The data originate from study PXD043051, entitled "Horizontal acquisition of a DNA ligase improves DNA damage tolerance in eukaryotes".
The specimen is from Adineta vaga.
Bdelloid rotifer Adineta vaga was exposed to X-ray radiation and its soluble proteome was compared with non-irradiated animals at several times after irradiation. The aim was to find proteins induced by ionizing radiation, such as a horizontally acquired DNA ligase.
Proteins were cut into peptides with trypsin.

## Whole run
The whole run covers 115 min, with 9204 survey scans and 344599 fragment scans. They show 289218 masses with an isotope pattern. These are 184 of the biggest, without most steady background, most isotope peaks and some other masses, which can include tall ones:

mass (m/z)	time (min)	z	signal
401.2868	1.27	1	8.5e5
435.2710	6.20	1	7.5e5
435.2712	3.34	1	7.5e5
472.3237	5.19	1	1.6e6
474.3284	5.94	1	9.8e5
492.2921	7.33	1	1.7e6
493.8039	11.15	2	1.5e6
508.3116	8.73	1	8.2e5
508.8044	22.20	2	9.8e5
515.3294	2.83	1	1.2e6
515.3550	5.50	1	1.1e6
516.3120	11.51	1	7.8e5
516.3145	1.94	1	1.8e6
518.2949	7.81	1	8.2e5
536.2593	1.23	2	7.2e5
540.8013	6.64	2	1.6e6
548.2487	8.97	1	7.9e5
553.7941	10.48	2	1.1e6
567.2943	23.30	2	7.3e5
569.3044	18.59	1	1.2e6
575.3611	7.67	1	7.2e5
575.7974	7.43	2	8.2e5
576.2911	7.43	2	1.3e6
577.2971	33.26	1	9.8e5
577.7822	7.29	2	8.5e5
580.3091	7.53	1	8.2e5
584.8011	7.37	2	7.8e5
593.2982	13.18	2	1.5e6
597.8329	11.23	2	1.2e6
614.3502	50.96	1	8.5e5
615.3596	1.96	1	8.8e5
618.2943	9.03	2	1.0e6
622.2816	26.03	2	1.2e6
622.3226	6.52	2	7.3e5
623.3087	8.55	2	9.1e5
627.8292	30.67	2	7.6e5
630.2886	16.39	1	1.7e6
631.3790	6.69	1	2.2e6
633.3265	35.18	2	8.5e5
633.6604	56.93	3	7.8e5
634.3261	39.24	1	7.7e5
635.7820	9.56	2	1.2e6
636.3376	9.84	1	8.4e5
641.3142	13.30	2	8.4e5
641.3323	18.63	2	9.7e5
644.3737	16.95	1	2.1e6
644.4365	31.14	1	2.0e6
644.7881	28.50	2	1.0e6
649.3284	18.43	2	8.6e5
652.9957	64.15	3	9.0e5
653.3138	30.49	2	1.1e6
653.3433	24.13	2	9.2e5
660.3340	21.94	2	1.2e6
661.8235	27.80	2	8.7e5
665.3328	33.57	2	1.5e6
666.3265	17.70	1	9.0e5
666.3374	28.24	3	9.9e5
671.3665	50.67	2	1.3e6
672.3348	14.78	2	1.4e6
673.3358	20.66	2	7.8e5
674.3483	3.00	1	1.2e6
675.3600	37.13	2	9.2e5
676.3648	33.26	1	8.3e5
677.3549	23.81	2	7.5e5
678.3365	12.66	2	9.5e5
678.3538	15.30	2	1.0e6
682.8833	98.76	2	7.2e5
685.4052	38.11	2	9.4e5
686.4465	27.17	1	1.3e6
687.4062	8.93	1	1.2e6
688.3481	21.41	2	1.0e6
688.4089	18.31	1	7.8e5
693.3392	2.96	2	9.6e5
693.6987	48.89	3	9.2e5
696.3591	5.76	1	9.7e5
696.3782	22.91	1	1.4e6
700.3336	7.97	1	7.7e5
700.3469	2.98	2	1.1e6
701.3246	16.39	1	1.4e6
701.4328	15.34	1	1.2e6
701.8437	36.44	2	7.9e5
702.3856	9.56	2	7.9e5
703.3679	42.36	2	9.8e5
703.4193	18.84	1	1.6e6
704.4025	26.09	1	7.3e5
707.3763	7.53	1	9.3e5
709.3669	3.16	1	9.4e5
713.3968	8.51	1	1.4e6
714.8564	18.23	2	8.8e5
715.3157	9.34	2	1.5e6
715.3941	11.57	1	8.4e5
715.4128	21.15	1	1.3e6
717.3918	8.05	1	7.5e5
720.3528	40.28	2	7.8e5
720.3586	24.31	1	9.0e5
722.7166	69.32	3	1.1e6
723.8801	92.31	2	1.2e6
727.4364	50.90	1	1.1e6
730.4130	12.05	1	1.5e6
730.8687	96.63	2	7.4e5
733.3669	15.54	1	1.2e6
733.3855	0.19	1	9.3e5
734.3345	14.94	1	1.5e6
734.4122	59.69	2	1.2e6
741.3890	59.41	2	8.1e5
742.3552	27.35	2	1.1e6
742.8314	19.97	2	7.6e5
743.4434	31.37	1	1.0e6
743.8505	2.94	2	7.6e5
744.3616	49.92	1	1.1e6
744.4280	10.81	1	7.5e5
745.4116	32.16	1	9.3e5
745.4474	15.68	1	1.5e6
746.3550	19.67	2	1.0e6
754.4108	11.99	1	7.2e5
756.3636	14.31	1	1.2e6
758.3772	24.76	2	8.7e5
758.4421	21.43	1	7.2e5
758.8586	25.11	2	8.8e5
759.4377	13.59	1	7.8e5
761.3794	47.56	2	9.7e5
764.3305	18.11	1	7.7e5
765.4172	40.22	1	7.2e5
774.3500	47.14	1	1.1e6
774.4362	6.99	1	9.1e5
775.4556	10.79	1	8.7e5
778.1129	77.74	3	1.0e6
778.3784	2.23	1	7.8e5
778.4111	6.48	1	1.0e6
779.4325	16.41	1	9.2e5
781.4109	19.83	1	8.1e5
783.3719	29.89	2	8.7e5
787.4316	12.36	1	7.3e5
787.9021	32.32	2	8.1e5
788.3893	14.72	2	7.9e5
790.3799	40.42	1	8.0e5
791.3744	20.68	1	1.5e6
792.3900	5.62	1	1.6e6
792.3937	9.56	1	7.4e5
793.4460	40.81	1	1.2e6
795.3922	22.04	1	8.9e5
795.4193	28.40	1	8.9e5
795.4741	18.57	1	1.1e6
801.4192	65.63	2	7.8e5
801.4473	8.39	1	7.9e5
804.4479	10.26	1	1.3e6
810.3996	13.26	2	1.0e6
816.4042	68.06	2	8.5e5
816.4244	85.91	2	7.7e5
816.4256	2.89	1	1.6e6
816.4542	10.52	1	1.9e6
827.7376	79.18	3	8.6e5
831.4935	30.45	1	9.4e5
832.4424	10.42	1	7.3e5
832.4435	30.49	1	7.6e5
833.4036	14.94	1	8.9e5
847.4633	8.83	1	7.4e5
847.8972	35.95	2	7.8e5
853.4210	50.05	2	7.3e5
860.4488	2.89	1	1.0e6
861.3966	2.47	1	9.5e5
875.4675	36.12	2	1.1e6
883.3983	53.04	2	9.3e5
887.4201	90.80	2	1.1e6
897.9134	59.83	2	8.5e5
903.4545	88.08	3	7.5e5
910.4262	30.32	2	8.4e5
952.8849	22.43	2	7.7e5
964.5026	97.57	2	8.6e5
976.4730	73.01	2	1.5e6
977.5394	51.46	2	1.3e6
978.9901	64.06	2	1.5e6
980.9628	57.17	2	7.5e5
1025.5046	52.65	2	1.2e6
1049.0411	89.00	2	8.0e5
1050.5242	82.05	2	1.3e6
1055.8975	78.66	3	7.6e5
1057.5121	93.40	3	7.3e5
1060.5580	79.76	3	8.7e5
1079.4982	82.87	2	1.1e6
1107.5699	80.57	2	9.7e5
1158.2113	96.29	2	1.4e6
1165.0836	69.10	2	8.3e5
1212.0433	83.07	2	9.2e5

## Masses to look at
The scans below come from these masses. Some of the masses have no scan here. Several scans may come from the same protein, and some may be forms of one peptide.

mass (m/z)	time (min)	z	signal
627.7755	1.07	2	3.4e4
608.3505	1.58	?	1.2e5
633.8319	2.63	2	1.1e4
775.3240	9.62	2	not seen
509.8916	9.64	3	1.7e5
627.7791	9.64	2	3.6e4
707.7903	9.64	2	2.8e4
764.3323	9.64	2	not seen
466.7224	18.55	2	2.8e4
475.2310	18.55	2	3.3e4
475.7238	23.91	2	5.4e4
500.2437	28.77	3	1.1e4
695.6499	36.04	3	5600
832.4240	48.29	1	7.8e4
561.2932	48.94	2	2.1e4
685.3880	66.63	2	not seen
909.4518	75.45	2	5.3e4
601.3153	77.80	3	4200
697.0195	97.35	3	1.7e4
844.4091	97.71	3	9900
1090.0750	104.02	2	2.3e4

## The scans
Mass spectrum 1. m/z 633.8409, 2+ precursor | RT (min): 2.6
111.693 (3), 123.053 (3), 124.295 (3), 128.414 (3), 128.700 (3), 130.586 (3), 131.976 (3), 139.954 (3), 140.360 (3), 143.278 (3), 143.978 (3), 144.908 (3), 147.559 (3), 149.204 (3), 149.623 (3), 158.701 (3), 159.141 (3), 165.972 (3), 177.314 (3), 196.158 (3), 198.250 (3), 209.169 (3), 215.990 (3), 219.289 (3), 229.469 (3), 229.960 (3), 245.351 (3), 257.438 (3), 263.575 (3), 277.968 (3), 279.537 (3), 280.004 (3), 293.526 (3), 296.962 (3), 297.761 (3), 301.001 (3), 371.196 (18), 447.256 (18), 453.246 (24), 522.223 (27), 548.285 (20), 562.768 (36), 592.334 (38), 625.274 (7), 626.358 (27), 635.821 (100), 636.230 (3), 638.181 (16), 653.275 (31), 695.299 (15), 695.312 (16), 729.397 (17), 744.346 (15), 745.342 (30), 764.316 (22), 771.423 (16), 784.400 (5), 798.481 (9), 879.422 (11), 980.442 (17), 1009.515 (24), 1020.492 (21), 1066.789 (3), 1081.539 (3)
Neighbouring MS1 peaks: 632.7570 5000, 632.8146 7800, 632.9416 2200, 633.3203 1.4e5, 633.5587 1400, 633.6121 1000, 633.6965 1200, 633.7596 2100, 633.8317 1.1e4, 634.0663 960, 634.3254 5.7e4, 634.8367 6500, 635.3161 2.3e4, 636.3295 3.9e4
Fragment annotation: nothing assigned
Peptide candidates: not identified

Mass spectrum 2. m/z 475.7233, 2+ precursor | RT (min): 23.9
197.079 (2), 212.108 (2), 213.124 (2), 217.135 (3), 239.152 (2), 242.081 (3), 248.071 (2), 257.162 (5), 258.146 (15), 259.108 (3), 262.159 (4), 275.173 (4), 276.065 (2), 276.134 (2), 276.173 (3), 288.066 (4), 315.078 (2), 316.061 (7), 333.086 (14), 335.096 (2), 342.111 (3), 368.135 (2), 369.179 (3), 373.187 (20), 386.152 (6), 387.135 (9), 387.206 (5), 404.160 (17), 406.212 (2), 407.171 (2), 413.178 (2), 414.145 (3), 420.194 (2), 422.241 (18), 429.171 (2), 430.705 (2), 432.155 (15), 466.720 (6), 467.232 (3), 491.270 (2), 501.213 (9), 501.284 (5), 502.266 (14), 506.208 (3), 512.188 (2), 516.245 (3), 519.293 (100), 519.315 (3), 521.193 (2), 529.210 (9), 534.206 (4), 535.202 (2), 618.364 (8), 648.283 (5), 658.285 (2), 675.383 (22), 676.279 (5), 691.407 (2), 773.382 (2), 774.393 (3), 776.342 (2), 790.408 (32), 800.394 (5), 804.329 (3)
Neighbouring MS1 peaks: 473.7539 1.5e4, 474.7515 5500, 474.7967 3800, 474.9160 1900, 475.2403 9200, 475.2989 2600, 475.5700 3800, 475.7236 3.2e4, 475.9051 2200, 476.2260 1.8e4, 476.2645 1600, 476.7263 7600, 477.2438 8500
Fragment annotation: 275.173 y2, 422.241 y3, 519.293 y4, 618.364 y5, 675.383 y6, 790.408 y7, 276.065 b2, 333.086 b3, 432.155 b4, 529.210 b5, 676.279 b6, 804.329 b7, 257.162 y2-H2O, 258.146 y2-NH3, 501.284 y4-H2O, 502.266 y4-NH3, 773.382 y7-NH3, 315.078 b3-H2O, 316.061 b3-NH3, 414.145 b4-H2O, 512.188 b5-NH3, 248.071 a2, 404.160 a4, 501.213 a5, 648.283 a6, 776.342 a7, 466.720 precursor-H2O²⁺, 276.134 int. FQ, 369.179 int. N(+0.98)GVP, 373.187 int. PFQ
Peptide candidates: {"C(+57.02)N(+0.98)GVPFQK": "99%"}

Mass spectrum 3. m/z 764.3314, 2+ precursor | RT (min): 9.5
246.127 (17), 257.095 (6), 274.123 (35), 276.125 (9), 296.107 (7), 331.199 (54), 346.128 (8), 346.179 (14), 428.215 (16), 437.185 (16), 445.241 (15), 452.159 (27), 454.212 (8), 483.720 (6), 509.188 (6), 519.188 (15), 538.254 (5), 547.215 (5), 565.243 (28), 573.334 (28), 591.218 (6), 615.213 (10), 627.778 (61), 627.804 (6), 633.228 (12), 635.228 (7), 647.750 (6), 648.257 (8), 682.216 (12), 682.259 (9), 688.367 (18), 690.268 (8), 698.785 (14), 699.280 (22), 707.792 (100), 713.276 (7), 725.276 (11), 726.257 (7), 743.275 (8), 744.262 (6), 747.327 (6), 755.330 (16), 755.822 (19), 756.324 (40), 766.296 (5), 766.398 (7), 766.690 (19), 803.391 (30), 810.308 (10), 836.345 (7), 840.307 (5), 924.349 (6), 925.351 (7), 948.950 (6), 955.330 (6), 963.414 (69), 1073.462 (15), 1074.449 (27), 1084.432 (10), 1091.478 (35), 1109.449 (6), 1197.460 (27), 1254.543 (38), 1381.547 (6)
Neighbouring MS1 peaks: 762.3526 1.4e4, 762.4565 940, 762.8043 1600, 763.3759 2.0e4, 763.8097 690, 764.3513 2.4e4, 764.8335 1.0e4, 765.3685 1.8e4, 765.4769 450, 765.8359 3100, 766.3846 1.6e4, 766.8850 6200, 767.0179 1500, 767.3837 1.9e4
Fragment annotation: 331.199 y3, 445.241 y4, 573.334 y5, 688.367 y6, 803.391 y7, 963.414 y8, 1091.478 y9, 1254.543 y10, 627.778 y10²⁺, 707.792 y11²⁺, 274.123 b2, 437.185 b3, 565.243 b4, 725.276 b5, 840.307 b6, 955.330 b7, 1197.460 b9, 1381.547 b11, 428.215 y4-NH3, 1073.462 y9-H2O, 1074.449 y9-NH3, 698.785 y11-H2O²⁺, 699.280 y11-NH3²⁺, 246.127 a2, 755.330 precursor-H2O²⁺, 755.822 precursor-NH3²⁺, 452.159 int. C(+57.02)YQ, 519.188 int. C(+57.02)DDK
Peptide candidates: {"IC(+57.02)YQC(+57.02)DDKNPSK": "99%"}

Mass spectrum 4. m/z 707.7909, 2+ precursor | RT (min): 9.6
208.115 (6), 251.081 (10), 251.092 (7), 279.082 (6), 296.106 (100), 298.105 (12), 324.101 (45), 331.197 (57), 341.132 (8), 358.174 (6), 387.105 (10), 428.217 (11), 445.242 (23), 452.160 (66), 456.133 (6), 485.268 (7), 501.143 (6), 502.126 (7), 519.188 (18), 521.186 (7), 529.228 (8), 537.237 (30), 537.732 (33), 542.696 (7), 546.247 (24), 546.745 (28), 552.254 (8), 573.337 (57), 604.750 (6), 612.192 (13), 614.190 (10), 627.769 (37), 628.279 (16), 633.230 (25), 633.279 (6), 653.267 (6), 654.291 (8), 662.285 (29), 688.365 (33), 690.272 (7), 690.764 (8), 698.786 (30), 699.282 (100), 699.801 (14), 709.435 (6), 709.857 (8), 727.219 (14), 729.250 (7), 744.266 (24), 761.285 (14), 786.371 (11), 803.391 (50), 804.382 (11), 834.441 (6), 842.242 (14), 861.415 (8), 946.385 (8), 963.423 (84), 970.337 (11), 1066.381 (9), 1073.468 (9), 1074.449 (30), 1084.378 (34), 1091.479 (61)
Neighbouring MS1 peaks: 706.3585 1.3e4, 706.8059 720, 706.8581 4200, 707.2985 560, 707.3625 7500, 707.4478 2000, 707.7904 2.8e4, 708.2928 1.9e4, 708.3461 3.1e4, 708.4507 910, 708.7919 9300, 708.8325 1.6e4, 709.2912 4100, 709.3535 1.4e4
Against scan 3, the neutral mass is about 113.08 Da lighter. Shared peaks include scan 3's y3, y4, y5, y6, y7, y8, y9 and y10²⁺. Shifted by that mass: that scan's b3 to 324.101 (b2 here), b4 to 452.160 (b3 here), b5 to 612.192 (b4 here), b6 to 727.219 (b5 here), b7 to 842.242 (b6 here).
Fragment annotation: 331.197 y3, 445.242 y4, 573.337 y5, 688.365 y6, 803.391 y7, 963.423 y8, 1091.479 y9, 546.247 y9²⁺, 627.769 y10²⁺, 324.101 b2, 452.160 b3, 612.192 b4, 727.219 b5, 842.242 b6, 970.337 b7, 1084.378 b8, 542.696 b8²⁺, 428.217 y4-NH3, 786.371 y7-NH3, 946.385 y8-NH3, 1073.468 y9-H2O, 1074.449 y9-NH3, 537.237 y9-H2O²⁺, 537.732 y9-NH3²⁺, 1066.381 b8-H2O, 296.106 a2, 698.786 precursor-H2O²⁺, 699.282 precursor-NH3²⁺, 358.174 int. DKN, 519.188 int. C(+57.02)DDK, 546.745 y9²⁺ 13C
Peptide candidates: {"C(+57.02)YQC(+57.02)DDKNPSK": "99%"}

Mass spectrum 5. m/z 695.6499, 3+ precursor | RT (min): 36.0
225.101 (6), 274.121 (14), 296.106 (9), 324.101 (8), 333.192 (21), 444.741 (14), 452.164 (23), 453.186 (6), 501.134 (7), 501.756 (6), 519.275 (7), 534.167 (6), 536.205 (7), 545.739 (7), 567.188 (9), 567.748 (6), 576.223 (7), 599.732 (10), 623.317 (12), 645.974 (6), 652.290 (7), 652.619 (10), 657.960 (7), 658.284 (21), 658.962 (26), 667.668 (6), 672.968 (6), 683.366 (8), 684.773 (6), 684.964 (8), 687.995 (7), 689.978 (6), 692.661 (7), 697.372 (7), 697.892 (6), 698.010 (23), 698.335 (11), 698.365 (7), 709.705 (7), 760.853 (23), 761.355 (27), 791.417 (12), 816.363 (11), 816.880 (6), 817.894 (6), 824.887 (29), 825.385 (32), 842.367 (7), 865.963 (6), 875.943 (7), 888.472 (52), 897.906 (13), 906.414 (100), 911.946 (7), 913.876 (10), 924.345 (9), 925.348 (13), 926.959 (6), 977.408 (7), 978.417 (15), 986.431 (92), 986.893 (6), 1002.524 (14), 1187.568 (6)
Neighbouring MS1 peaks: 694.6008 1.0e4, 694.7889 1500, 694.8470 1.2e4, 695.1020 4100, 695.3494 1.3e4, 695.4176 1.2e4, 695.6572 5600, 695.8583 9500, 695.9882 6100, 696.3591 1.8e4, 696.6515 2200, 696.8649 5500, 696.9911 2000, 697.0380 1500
Against scan 3, this peptide measures about 557.28 Da heavier. Recurring here: that scan's b2. Shifted by that mass, divided by the ion's charge: that scan's y3 to 888.472 (y6 here), y4 to 1002.524 (y7 here), y10²⁺ to 906.414 (y13²⁺ here), y11²⁺ to 986.431 (y14²⁺ here).
Fragment annotation: 333.192 y2, 519.275 y3, 791.417 y5, 888.472 y6, 444.741 y6²⁺, 1002.524 y7, 501.756 y7²⁺, 623.317 y9²⁺, 760.853 y11²⁺, 824.887 y12²⁺, 906.414 y13²⁺, 986.431 y14²⁺, 274.121 b2, 816.363 y12-NH3²⁺, 897.906 y13-NH3²⁺, 977.408 y14-H2O²⁺, 689.978 precursor-NH3³⁺, 296.106 int. C(+57.02)Y-CO, 324.101 int. C(+57.02)Y, 452.164 int. C(+57.02)YQ, 567.188 int. YQC(+57.02)D, 761.355 y11²⁺ 13C, 825.385 y12²⁺ 13C
Peptide candidates: {"IC(+57.02)YQC(+57.02)DDKNPSK(+57.02)WWK": "75%"}

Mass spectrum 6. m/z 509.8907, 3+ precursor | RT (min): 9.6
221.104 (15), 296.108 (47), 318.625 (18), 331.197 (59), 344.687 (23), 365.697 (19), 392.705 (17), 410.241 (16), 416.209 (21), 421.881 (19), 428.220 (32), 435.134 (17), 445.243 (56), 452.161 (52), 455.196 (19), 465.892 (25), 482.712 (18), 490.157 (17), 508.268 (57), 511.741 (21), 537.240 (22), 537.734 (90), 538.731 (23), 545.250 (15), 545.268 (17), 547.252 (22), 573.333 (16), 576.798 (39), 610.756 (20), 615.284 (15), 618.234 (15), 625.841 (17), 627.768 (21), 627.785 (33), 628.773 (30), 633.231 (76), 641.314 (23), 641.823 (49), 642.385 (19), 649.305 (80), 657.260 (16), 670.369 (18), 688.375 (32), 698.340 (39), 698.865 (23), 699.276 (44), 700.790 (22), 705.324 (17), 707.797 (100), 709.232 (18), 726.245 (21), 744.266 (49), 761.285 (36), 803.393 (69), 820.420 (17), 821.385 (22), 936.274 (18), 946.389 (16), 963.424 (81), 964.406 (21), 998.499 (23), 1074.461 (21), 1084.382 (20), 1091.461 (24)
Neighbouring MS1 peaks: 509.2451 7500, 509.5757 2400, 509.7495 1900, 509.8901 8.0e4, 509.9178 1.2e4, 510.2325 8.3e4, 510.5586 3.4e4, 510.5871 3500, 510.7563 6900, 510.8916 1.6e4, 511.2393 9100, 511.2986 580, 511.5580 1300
The same neutral mass as scan 3, in a different charge state and at about the same time. The peaks in common include that scan's y4, y5, y6, y7, y8, y9, y10²⁺ and y11²⁺.
Fragment annotation: 331.197 y3, 445.243 y4, 573.333 y5, 688.375 y6, 344.687 y6²⁺, 803.393 y7, 963.424 y8, 1091.461 y9, 627.768 y10²⁺, 707.797 y11²⁺, 428.220 y4-NH3, 946.389 y8-NH3, 1074.461 y9-NH3, 537.240 y9-H2O²⁺, 537.734 y9-NH3²⁺, 699.276 y11-NH3²⁺, 452.161 int. C(+57.02)YQ
Peptide candidates: {"IC(+57.02)YQC(+57.02)DDKNPSK": "99%"}

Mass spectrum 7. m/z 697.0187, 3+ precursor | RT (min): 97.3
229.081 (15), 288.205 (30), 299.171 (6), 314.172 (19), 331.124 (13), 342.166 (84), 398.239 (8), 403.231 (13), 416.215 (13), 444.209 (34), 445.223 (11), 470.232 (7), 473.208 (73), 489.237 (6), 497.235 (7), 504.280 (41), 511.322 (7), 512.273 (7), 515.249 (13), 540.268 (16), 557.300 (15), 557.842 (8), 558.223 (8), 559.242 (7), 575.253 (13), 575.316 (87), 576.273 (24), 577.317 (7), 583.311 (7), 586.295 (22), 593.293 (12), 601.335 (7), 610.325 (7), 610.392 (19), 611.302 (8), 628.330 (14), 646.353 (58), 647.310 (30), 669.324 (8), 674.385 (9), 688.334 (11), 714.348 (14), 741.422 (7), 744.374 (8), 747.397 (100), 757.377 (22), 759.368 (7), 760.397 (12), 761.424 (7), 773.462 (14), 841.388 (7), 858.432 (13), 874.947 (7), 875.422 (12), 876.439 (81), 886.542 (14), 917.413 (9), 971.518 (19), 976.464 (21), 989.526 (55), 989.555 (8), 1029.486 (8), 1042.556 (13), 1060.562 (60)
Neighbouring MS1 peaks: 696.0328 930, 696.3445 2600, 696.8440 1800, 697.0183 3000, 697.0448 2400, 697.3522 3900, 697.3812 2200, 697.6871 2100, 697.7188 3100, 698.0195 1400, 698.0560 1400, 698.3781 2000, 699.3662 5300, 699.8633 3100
Fragment annotation: nothing assigned
Peptide candidates: none found

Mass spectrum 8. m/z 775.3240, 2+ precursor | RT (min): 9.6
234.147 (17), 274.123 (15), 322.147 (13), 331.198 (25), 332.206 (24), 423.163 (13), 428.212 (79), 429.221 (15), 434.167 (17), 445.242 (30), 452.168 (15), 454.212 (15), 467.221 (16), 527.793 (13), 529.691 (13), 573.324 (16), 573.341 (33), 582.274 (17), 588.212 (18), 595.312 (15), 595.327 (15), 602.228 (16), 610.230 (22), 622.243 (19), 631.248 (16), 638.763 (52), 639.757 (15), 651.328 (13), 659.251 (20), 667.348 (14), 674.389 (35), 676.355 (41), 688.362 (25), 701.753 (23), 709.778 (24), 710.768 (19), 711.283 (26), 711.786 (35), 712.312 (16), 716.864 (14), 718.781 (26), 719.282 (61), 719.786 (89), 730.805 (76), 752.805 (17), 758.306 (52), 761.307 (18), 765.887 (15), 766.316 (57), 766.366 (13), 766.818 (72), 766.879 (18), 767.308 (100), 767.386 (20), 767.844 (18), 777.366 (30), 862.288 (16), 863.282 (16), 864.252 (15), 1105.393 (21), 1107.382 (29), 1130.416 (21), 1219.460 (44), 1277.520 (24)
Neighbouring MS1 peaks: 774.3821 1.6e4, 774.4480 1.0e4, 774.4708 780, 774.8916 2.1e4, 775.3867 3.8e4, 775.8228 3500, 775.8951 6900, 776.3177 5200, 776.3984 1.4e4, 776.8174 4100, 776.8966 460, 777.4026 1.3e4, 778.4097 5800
Compared with scan 6, the neutral mass is about 21.98 Da heavier. Recurring here: scan 6's y3, y4, y5 and y6. Moved by the same mass, divided by the ion's charge: that scan's y10²⁺ to 638.763, y11²⁺ to 718.781.
Fragment annotation: 234.147 y2, 331.198 y3, 445.242 y4, 573.341 y5, 688.362 y6, 638.763 y10²⁺, 718.781 y11²⁺, 274.123 b2, 862.288 b6, 1105.393 b8, 1219.460 b9, 610.230 b9²⁺, 428.212 y4-NH3, 709.778 y11-H2O²⁺, 766.316 precursor-H2O²⁺, 766.818 precursor-NH3²⁺
Peptide candidates: {"IC(+57.02)YQC(+57.02)DDKNPSK and a sodium ion in place of a proton (+21.982 Da), position not fixed by the fragments": "90%"}

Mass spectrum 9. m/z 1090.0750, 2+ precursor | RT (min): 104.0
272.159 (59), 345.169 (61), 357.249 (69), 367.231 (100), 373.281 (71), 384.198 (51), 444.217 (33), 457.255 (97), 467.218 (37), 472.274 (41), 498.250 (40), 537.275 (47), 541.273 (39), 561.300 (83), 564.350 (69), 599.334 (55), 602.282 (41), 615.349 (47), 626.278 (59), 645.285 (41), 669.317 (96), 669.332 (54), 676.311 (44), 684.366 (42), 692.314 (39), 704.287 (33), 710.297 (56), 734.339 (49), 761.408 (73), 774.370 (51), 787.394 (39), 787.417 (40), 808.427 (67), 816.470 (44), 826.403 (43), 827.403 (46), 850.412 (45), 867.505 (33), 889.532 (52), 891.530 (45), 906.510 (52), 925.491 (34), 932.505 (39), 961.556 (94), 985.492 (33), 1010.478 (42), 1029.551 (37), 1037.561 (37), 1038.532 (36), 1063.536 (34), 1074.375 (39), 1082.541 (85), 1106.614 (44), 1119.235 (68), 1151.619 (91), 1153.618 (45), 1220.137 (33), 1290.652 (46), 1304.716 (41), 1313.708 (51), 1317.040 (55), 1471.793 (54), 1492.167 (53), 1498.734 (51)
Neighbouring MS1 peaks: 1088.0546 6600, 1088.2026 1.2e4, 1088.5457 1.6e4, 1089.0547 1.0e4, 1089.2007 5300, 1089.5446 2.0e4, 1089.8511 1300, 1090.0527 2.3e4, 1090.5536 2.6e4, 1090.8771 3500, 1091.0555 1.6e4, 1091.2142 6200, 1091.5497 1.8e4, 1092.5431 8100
Fragment annotation: 561.300 y5, 761.408 y7, 1037.561 y9, 1151.619 y10, 457.255 b4, 669.332 b6-H2O
Peptide candidates: {"(+42.01)-MLGITEVIENLYISGLESR": "55%"}

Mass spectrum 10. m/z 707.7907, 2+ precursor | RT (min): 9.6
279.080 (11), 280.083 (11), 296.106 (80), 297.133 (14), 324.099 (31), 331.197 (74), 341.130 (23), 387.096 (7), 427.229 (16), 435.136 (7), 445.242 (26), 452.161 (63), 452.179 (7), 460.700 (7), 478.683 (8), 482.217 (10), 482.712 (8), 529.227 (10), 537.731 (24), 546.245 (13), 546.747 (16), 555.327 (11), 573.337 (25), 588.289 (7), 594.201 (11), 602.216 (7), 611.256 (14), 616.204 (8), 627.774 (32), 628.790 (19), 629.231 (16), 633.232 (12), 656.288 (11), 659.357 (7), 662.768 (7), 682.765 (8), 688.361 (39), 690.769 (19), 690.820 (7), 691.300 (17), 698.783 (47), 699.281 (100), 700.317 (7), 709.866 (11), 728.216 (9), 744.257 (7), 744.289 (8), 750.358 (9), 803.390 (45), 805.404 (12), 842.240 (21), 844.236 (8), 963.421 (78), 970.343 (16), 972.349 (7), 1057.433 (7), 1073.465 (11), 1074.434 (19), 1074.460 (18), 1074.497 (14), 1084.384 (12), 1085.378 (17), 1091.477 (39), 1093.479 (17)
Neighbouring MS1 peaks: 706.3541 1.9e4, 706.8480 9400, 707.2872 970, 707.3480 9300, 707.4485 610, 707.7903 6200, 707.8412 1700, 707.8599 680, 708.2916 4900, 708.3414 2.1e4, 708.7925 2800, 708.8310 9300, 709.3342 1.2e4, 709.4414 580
The same precursor as scan 4 and at about the same time. Shared peaks include that scan's y4, y5, y6, y7, y8, y9, y9²⁺ and y10²⁺.
Fragment annotation: 331.197 y3, 445.242 y4, 573.337 y5, 688.361 y6, 803.390 y7, 963.421 y8, 482.217 y8²⁺, 1091.477 y9, 546.245 y9²⁺, 627.774 y10²⁺, 324.099 b2, 452.161 b3, 842.240 b6, 970.343 b7, 1084.384 b8, 427.229 y4-H2O, 555.327 y5-H2O, 1073.465 y9-H2O, 1074.460 y9-NH3, 537.731 y9-NH3²⁺, 435.136 b3-NH3, 296.106 a2, 698.783 precursor-H2O²⁺, 699.281 precursor-NH3²⁺, 546.747 y9²⁺ 13C
Peptide candidates: {"C(+57.02)YQC(+57.02)DDKNPSK": "99%"}

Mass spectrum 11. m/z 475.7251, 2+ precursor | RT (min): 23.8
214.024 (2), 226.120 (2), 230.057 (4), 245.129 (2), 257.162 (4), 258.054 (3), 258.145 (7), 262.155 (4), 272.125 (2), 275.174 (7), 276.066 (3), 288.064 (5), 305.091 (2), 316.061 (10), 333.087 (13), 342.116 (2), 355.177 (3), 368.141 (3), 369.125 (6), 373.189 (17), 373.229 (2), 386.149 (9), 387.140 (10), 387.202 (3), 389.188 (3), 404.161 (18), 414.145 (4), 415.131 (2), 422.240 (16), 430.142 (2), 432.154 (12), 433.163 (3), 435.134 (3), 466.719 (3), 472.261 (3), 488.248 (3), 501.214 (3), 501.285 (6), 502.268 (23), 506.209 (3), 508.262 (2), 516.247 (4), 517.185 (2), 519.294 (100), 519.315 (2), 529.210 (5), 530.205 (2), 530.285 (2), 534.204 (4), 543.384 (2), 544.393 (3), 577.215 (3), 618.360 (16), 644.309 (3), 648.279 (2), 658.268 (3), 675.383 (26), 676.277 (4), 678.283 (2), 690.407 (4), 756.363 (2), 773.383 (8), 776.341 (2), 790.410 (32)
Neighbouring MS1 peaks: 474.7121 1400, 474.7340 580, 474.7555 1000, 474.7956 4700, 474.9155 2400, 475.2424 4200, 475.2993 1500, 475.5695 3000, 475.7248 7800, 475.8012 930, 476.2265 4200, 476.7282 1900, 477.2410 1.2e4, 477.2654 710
The same precursor as scan 2 and at about the same time. Recurring here: that scan's b5, b6, y2, y3, y4, y5, y6 and y7.
Fragment annotation: 275.174 y2, 422.240 y3, 519.294 y4, 618.360 y5, 675.383 y6, 790.410 y7, 276.066 b2, 333.087 b3, 432.154 b4, 529.210 b5, 676.277 b6, 257.162 y2-H2O, 258.145 y2-NH3, 501.285 y4-H2O, 502.268 y4-NH3, 773.383 y7-NH3, 258.054 b2-H2O, 316.061 b3-NH3, 414.145 b4-H2O, 415.131 b4-NH3, 658.268 b6-H2O, 305.091 a3, 404.161 a4, 501.214 a5, 648.279 a6, 466.719 precursor-H2O²⁺, 245.129 int. PF, 272.125 int. N(+0.98)GV, 373.189 int. PFQ
Peptide candidates: {"C(+57.02)N(+0.98)GVPFQK": "99%"}

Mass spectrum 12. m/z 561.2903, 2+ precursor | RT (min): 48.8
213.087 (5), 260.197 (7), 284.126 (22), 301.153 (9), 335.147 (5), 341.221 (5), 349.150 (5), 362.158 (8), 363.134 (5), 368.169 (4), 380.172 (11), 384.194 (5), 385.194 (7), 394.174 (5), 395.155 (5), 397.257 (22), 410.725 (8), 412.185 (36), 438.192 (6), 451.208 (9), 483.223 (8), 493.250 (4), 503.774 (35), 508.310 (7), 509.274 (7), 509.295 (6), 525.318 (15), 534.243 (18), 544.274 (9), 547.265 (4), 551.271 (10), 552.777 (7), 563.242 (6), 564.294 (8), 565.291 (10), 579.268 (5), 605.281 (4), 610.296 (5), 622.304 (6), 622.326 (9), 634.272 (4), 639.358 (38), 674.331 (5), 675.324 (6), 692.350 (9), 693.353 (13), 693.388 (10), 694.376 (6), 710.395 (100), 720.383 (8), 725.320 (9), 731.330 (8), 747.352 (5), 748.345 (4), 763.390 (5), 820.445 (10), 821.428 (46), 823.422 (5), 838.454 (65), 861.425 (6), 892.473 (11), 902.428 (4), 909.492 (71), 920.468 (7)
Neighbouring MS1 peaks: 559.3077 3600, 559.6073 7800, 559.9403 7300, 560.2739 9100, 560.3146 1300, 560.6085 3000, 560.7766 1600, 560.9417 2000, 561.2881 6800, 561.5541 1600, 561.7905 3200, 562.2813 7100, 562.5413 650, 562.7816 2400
Fragment annotation: nothing assigned
Peptide candidates: unassigned

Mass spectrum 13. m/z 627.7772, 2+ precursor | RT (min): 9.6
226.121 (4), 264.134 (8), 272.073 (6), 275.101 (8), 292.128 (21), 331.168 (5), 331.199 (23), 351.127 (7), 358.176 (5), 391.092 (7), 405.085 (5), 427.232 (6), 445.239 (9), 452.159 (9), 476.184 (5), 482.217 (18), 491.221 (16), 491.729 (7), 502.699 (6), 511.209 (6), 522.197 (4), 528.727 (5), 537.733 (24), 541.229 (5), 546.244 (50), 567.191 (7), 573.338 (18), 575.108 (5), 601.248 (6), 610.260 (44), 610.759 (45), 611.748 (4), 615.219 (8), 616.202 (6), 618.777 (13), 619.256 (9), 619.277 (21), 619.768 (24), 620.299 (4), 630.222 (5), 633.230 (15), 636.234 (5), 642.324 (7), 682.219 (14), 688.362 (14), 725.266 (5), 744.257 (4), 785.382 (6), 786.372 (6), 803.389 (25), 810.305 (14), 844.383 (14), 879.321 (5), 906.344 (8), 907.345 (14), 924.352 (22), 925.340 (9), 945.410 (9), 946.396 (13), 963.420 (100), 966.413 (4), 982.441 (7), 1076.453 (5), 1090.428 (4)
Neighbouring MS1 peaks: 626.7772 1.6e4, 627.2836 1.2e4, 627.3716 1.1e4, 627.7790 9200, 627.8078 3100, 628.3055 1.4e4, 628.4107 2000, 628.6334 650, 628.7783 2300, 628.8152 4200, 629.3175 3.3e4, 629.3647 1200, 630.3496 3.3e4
Compared with scan 10, this peptide measures about 160.03 Da lighter. The two peak together, so the shorter may have broken off the longer in the ion source. Recurring here: scan 10's y3, y4, y5, y6, y7, y8, y8²⁺ and y9²⁺. Moved by the same mass: that scan's b3 to 292.128 (b2 here), b6 to 682.219 (b5 here), b7 to 810.305 (b6 here), b8 to 924.352 (b7 here).
Fragment annotation: 331.199 y3, 445.239 y4, 573.338 y5, 688.362 y6, 803.389 y7, 963.420 y8, 482.217 y8²⁺, 546.244 y9²⁺, 292.128 b2, 452.159 b3, 567.191 b4, 682.219 b5, 810.305 b6, 924.352 b7, 511.209 b8²⁺, 427.232 y4-H2O, 785.382 y7-H2O, 786.372 y7-NH3, 945.410 y8-H2O, 946.396 y8-NH3, 537.733 y9-NH3²⁺, 275.101 b2-NH3, 906.344 b7-H2O, 502.699 b8-NH3²⁺, 1090.428 b9-H2O, 264.134 a2, 618.777 precursor-H2O²⁺, 619.256 precursor-NH3²⁺, 391.092 int. C(+57.02)DD
Peptide candidates: {"YQC(+57.02)DDKNPSK": "99%"}

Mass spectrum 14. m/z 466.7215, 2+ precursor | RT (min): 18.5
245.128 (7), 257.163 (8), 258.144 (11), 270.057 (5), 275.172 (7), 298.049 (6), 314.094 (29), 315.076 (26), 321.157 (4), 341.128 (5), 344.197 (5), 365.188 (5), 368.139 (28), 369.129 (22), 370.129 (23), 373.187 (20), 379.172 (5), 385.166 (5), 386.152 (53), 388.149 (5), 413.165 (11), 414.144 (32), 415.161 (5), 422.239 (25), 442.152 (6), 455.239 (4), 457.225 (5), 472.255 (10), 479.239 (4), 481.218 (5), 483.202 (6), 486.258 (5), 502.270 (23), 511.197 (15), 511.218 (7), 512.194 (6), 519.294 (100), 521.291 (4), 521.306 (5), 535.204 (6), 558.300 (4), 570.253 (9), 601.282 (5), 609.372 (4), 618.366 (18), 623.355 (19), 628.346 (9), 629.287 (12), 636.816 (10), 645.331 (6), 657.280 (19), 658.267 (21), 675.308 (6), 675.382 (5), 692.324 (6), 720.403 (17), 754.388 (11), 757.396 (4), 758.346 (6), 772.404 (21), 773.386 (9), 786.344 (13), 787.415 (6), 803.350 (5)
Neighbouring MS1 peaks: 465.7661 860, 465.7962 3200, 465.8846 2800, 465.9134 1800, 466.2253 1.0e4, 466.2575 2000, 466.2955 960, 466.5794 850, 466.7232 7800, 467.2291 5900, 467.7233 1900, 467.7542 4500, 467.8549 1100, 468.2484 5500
Against scan 2, this peptide measures about 18.00 Da lighter. Shared peaks include scan 2's y2, y3, y4, y5 and y6. Moved by the same mass: scan 2's b3 to 315.076, b4 to 414.144, b5 to 511.197, b6 to 658.267, y7 to 772.404.
Fragment annotation: 275.172 y2, 422.239 y3, 519.294 y4, 618.366 y5, 675.382 y6, 772.404 y7, 315.076 b3, 414.144 b4, 511.197 b5, 658.267 b6, 257.163 y2-H2O, 258.144 y2-NH3, 502.270 y4-NH3, 298.049 b3-NH3, 386.152 a4, 483.202 a5, 344.197 int. VPF, 373.187 int. PFQ, 472.255 int. VPFQ
Peptide candidates: {"C(+57.02)N(-17.03)GVPFQK": "90%"}

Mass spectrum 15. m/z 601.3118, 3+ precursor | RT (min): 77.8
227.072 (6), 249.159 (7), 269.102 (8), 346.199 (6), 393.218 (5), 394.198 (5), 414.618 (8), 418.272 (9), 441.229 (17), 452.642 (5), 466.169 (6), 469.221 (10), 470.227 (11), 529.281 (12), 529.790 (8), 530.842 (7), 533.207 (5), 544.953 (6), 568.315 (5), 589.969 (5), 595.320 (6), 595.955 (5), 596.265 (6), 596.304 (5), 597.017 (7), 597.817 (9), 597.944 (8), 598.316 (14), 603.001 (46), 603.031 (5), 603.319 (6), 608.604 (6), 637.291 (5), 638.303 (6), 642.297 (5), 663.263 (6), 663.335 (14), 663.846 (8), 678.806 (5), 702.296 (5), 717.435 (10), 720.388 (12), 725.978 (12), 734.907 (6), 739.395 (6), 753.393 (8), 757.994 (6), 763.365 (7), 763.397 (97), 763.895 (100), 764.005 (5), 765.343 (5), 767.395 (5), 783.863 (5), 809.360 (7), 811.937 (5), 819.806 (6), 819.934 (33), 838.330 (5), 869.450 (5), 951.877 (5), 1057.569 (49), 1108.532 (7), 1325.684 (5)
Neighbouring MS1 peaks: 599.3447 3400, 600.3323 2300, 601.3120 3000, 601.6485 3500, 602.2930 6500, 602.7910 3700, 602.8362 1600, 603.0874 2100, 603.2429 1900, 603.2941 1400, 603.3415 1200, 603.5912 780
Fragment annotation: 418.272 y4, 717.435 y6, 1057.569 y9, 529.281 y9²⁺, 597.817 y10²⁺, 1325.684 y11, 663.335 y11²⁺, 763.397 y13²⁺, 819.934 y14²⁺, 249.159 a2, 595.320 precursor-H2O³⁺, 469.221 int. SIMH, 753.393 int. PQDWLL, 763.895 y13²⁺ 13C
Peptide candidates: {"YLSIMHPQDWLLGTK": "99%"}

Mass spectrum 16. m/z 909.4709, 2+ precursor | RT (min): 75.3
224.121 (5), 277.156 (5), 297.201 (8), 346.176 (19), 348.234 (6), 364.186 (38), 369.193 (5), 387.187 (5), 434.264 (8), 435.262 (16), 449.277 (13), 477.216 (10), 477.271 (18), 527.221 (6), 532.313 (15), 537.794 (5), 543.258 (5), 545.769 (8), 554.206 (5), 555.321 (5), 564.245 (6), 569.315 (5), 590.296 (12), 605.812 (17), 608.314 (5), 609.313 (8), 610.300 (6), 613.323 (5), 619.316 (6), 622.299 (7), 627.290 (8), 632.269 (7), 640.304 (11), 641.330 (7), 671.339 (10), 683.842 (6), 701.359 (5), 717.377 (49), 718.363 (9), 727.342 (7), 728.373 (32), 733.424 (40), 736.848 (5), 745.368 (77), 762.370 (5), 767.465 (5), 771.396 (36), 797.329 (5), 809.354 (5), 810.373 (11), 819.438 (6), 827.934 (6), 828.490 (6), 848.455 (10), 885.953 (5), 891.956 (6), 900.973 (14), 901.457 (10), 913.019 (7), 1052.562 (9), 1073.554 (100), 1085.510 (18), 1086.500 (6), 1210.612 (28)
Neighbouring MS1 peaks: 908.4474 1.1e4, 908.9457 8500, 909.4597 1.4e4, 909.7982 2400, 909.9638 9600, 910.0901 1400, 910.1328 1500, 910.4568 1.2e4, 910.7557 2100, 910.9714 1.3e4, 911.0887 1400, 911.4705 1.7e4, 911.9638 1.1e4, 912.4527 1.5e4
Fragment annotation: 733.424 y6, 848.455 y7, 1073.554 y9, 1210.612 y10, 605.812 y10²⁺, 671.339 y11²⁺, 771.396 y13²⁺, 827.934 y14²⁺, 277.156 b2, 364.186 b3, 477.271 b4, 608.314 b5, 745.368 b6, 1085.510 b9, 543.258 b9²⁺, 346.176 b3-H2O, 590.296 b5-H2O, 449.277 a4, 717.377 a6
Peptide candidates: {"YLSIMHPQDW(+15.99)LLGTK": "45%"}

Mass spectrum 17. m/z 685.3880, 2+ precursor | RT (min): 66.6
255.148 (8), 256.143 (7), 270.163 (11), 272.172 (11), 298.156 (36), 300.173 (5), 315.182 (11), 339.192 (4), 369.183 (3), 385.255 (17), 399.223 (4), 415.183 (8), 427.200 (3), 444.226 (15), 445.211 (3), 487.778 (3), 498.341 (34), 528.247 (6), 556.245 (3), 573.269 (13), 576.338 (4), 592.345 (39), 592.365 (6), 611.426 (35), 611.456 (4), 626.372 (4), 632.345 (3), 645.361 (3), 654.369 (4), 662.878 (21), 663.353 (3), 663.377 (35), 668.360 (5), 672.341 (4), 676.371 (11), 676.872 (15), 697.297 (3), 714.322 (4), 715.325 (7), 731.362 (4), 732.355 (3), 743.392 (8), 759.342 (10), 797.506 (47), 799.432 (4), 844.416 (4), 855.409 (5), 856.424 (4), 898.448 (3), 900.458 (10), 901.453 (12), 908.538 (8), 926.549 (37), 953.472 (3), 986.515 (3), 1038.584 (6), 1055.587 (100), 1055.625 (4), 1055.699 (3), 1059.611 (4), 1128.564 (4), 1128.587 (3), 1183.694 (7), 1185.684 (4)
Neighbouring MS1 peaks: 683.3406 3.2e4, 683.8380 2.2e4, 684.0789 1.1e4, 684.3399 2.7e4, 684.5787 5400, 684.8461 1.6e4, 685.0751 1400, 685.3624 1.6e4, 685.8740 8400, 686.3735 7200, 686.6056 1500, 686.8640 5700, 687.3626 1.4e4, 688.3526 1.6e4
Fragment annotation: 272.172 y2, 385.255 y3, 498.341 y4, 611.426 y5, 797.506 y6, 926.549 y7, 1055.587 y8, 1183.694 y9, 592.345 y9²⁺, 315.182 b2, 444.226 b3, 573.269 b4, 759.342 b5, 255.148 y2-NH3, 908.538 y7-H2O, 298.156 b2-NH3, 427.200 b3-NH3, 556.245 b4-NH3, 855.409 b6-NH3, 676.872 precursor-NH3²⁺, 300.173 int. WL
Peptide candidates: {"WKEEWLLLPR": "99%"}

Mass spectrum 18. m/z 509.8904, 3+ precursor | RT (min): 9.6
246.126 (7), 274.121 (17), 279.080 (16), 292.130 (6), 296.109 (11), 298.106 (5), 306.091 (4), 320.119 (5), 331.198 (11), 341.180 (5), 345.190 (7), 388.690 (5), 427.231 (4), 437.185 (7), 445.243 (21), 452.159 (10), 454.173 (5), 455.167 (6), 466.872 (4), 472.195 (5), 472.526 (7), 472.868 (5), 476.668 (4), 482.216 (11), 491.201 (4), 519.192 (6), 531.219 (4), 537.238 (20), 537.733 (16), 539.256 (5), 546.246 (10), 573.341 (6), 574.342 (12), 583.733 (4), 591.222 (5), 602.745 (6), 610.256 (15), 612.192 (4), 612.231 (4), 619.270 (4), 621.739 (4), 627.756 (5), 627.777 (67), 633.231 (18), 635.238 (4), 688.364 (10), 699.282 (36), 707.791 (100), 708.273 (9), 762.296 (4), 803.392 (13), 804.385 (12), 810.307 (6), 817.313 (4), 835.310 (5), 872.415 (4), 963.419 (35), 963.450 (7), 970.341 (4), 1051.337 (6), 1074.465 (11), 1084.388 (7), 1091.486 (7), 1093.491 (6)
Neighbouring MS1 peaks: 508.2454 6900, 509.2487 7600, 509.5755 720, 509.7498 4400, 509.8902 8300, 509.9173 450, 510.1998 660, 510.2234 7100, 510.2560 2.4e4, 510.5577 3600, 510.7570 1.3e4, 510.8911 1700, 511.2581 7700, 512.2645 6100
The same precursor as scan 6 and at about the same time. Recurring here: that scan's y3, y4, y5, y6, y7, y8, y10²⁺ and y11²⁺.
Fragment annotation: 331.198 y3, 445.243 y4, 573.341 y5, 688.364 y6, 803.392 y7, 963.419 y8, 482.216 y8²⁺, 1091.486 y9, 546.246 y9²⁺, 627.777 y10²⁺, 707.791 y11²⁺, 472.195 y11³⁺, 274.121 b2, 437.185 b3, 427.231 y4-H2O, 1074.465 y9-NH3, 537.238 y9-H2O²⁺, 537.733 y9-NH3²⁺, 619.270 y10-NH3²⁺, 699.282 y11-NH3²⁺, 246.126 a2, 292.130 int. YQ, 452.159 int. C(+57.02)YQ, 519.192 int. C(+57.02)DDK, 612.192 int. C(+57.02)YQC(+57.02), 472.526 y11³⁺ 13C
Peptide candidates: {"IC(+57.02)YQC(+57.02)DDKNPSK": "99%"}

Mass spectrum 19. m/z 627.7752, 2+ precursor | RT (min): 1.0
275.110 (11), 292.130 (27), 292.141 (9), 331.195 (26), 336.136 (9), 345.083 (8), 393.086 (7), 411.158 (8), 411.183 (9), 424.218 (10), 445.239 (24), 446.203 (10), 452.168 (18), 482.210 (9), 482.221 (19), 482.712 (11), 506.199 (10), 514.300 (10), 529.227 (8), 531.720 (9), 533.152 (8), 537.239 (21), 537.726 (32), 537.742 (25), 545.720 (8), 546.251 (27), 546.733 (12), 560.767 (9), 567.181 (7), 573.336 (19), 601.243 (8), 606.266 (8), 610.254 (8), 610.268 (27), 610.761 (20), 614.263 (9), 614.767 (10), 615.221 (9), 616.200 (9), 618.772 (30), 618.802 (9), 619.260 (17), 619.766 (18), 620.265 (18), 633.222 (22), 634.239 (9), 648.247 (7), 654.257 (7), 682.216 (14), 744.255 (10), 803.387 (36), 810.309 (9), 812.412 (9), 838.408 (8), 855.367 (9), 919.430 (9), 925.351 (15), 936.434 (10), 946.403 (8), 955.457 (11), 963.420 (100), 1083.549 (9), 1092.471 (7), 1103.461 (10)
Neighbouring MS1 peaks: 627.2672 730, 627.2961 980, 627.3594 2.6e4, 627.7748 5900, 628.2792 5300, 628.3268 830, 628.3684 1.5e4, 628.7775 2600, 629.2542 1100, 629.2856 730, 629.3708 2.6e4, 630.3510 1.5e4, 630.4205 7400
The same precursor as scan 13, but 9 min earlier. Shared peaks include that scan's b6, y3, y4, y5, y7, y8, y8²⁺ and y9²⁺.
Fragment annotation: 331.195 y3, 445.239 y4, 573.336 y5, 803.387 y7, 963.420 y8, 482.210 y8²⁺, 546.251 y9²⁺, 292.130 b2, 452.168 b3, 567.181 b4, 682.216 b5, 810.309 b6, 946.403 y8-NH3, 537.239 y9-H2O²⁺, 537.726 y9-NH3²⁺, 545.720 b9-H2O²⁺, 618.772 precursor-H2O²⁺, 619.260 precursor-NH3²⁺, 537.742 y9-H2O²⁺ 13C, 619.766 precursor-NH3²⁺ 13C, 620.265 precursor-NH3²⁺ 13C2
Peptide candidates: {"YQC(+57.02)DDKNPSK": "99%"}

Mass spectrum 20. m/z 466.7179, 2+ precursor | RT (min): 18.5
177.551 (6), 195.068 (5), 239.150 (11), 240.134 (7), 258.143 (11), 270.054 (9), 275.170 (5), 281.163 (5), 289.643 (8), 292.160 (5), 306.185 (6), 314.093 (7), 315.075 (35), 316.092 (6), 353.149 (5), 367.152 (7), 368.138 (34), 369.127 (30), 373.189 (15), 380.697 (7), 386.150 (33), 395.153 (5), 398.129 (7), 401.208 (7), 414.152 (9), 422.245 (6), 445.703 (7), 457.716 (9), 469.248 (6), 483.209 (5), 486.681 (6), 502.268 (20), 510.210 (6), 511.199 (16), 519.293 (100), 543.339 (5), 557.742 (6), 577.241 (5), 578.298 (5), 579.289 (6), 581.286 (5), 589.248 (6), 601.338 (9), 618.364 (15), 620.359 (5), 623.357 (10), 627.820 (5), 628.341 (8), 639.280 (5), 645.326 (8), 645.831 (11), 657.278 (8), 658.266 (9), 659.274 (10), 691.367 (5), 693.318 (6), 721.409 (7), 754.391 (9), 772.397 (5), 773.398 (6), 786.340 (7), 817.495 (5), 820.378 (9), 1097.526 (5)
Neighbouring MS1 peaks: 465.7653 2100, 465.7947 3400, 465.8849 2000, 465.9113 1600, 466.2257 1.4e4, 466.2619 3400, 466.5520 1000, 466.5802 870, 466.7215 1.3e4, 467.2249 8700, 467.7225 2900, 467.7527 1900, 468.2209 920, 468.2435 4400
The same precursor as scan 14 and at about the same time. The peaks in common include scan 14's b4, b5, b6, y2, y3, y4, y5 and y7.
Fragment annotation: 275.170 y2, 422.245 y3, 519.293 y4, 618.364 y5, 772.397 y7, 315.075 b3, 414.152 b4, 511.199 b5, 658.266 b6, 258.143 y2-NH3, 502.268 y4-NH3, 601.338 y5-NH3, 386.150 a4, 457.716 precursor-H2O²⁺, 373.189 int. PFQ
Peptide candidates: {"C(+57.02)N(-17.03)GVPFQK": "55%"}

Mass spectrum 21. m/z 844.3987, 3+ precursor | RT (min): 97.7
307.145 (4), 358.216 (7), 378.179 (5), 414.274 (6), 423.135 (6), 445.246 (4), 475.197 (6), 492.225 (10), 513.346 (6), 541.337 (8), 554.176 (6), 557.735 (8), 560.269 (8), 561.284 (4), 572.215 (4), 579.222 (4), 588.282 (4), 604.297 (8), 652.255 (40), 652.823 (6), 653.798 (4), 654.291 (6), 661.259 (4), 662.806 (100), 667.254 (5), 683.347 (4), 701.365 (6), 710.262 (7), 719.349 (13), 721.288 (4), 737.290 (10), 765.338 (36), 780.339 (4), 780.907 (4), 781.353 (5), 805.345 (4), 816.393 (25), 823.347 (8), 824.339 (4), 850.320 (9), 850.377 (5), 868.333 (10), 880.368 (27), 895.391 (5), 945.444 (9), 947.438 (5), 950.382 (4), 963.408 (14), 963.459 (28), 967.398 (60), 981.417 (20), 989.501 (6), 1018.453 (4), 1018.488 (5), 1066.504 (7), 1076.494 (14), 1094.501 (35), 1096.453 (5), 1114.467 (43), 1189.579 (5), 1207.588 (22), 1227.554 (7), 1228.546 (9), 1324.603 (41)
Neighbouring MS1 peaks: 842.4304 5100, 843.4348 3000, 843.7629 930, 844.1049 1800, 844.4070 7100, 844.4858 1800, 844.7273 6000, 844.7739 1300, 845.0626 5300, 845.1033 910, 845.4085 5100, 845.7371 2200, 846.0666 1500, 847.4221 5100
Fragment annotation: nothing assigned
Peptide candidates: no peptide assigned

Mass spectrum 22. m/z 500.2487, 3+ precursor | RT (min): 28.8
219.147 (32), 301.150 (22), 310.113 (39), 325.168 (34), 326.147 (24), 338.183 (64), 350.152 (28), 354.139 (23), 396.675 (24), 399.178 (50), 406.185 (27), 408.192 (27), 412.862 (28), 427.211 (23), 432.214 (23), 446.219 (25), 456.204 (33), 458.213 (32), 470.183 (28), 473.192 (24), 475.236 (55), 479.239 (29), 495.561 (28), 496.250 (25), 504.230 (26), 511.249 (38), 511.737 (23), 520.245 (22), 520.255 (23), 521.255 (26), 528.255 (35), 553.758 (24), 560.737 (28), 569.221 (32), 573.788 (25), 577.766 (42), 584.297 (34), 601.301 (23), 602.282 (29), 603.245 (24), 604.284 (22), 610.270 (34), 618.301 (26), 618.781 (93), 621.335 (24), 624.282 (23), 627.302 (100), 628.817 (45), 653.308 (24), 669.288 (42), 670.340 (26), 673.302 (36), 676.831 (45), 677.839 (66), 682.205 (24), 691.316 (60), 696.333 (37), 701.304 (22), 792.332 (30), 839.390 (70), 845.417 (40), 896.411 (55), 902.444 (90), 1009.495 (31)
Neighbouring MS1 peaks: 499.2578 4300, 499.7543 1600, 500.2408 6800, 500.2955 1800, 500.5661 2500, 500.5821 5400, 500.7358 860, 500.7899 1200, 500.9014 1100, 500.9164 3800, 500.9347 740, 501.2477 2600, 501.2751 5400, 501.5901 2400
Fragment annotation: nothing assigned
Peptide candidates: none found

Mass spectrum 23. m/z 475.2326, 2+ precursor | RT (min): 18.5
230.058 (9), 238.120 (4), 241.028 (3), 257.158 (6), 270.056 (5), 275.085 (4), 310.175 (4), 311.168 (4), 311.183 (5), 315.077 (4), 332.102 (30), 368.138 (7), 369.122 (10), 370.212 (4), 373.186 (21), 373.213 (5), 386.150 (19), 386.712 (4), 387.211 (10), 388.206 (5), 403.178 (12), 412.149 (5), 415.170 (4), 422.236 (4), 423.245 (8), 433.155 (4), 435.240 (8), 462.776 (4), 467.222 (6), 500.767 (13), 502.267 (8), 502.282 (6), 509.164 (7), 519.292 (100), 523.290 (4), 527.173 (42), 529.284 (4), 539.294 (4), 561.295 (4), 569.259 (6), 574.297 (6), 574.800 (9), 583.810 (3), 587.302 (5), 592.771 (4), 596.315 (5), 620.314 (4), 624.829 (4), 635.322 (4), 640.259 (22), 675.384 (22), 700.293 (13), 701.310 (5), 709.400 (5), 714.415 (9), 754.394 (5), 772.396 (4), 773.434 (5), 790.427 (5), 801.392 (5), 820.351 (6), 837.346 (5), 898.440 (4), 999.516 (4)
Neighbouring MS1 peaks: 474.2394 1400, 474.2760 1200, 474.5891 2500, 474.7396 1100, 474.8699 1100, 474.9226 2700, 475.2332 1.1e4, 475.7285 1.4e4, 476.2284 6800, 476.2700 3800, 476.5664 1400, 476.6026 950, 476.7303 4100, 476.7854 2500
Fragment annotation: 422.236 y3, 519.292 y4, 675.384 y6, 275.085 b2, 332.102 b3, 257.158 y2-H2O, 502.267 y4-NH3, 772.396 y7-NH3, 315.077 b3-NH3, 373.186 int. PFQ
Peptide candidates: {"C(+57.02)NGVPFQK": "35%"}

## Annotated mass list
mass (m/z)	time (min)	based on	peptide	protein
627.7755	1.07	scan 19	YQC(+57.02)DDKNPSK	Uncharacterized protein (A0A813YTE0)
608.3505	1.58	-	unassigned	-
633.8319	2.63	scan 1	unassigned	-
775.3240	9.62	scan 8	IC(+57.02)YQC(+57.02)DDKNPSK and a sodium ion in place of a proton (+21.982 Da), position not fixed by the fragments	Uncharacterized protein (A0A813YTE0)
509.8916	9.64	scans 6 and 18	IC(+57.02)YQC(+57.02)DDKNPSK	Uncharacterized protein (A0A813YTE0)
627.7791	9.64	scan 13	YQC(+57.02)DDKNPSK	Uncharacterized protein (A0A813YTE0)
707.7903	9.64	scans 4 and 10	C(+57.02)YQC(+57.02)DDKNPSK	Uncharacterized protein (A0A813YTE0)
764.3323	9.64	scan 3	IC(+57.02)YQC(+57.02)DDKNPSK	Uncharacterized protein (A0A813YTE0)
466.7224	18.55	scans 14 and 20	C(+57.02)N(-17.03)GVPFQK	Uncharacterized protein (A0A813YTE0)
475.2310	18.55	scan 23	C(+57.02)NGVPFQK (only a guess)	Uncharacterized protein (A0A813YTE0), if the peptide is right
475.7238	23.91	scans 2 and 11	C(+57.02)N(+0.98)GVPFQK	Uncharacterized protein (A0A813YTE0)
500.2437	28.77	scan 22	unassigned	-
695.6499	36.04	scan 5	IC(+57.02)YQC(+57.02)DDKNPSK(+57.02)WWK (uncertain)	Uncharacterized protein (A0A813YTE0), if the peptide is right
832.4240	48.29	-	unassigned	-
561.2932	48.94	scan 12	unassigned	-
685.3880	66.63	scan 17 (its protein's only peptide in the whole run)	WKEEWLLLPR	DNA-directed RNA polymerase III subunit (A0A814PW96) (rests on one peptide)
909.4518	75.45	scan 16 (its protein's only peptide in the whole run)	YLSIMHPQDW(+15.99)LLGTK (only a guess)	Uncharacterized protein (A0A815JGC0), if the peptide is right (rests on one peptide)
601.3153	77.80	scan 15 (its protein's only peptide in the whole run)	YLSIMHPQDWLLGTK	Uncharacterized protein (A0A815JGC0) (rests on one peptide)
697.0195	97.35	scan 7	unassigned	-
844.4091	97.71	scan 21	unassigned	-
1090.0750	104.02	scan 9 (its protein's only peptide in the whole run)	(+42.01)-MLGITEVIENLYISGLESR (uncertain)	Protein-tyrosine-phosphatase (A0A816BRA8), if the peptide is right (rests on one peptide)

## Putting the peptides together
- Scans 2, 3, 4, 6, 8, 10, 11, 13, 14, 18 and 19: 4 peptides of Uncharacterized protein (EDS130_LOCUS4958, A0A813YTE0, Adineta ricciae). These scans cover residues 26-37 and 49-56 of its 225 residues. Scans 5, 20 and 23 may belong here too.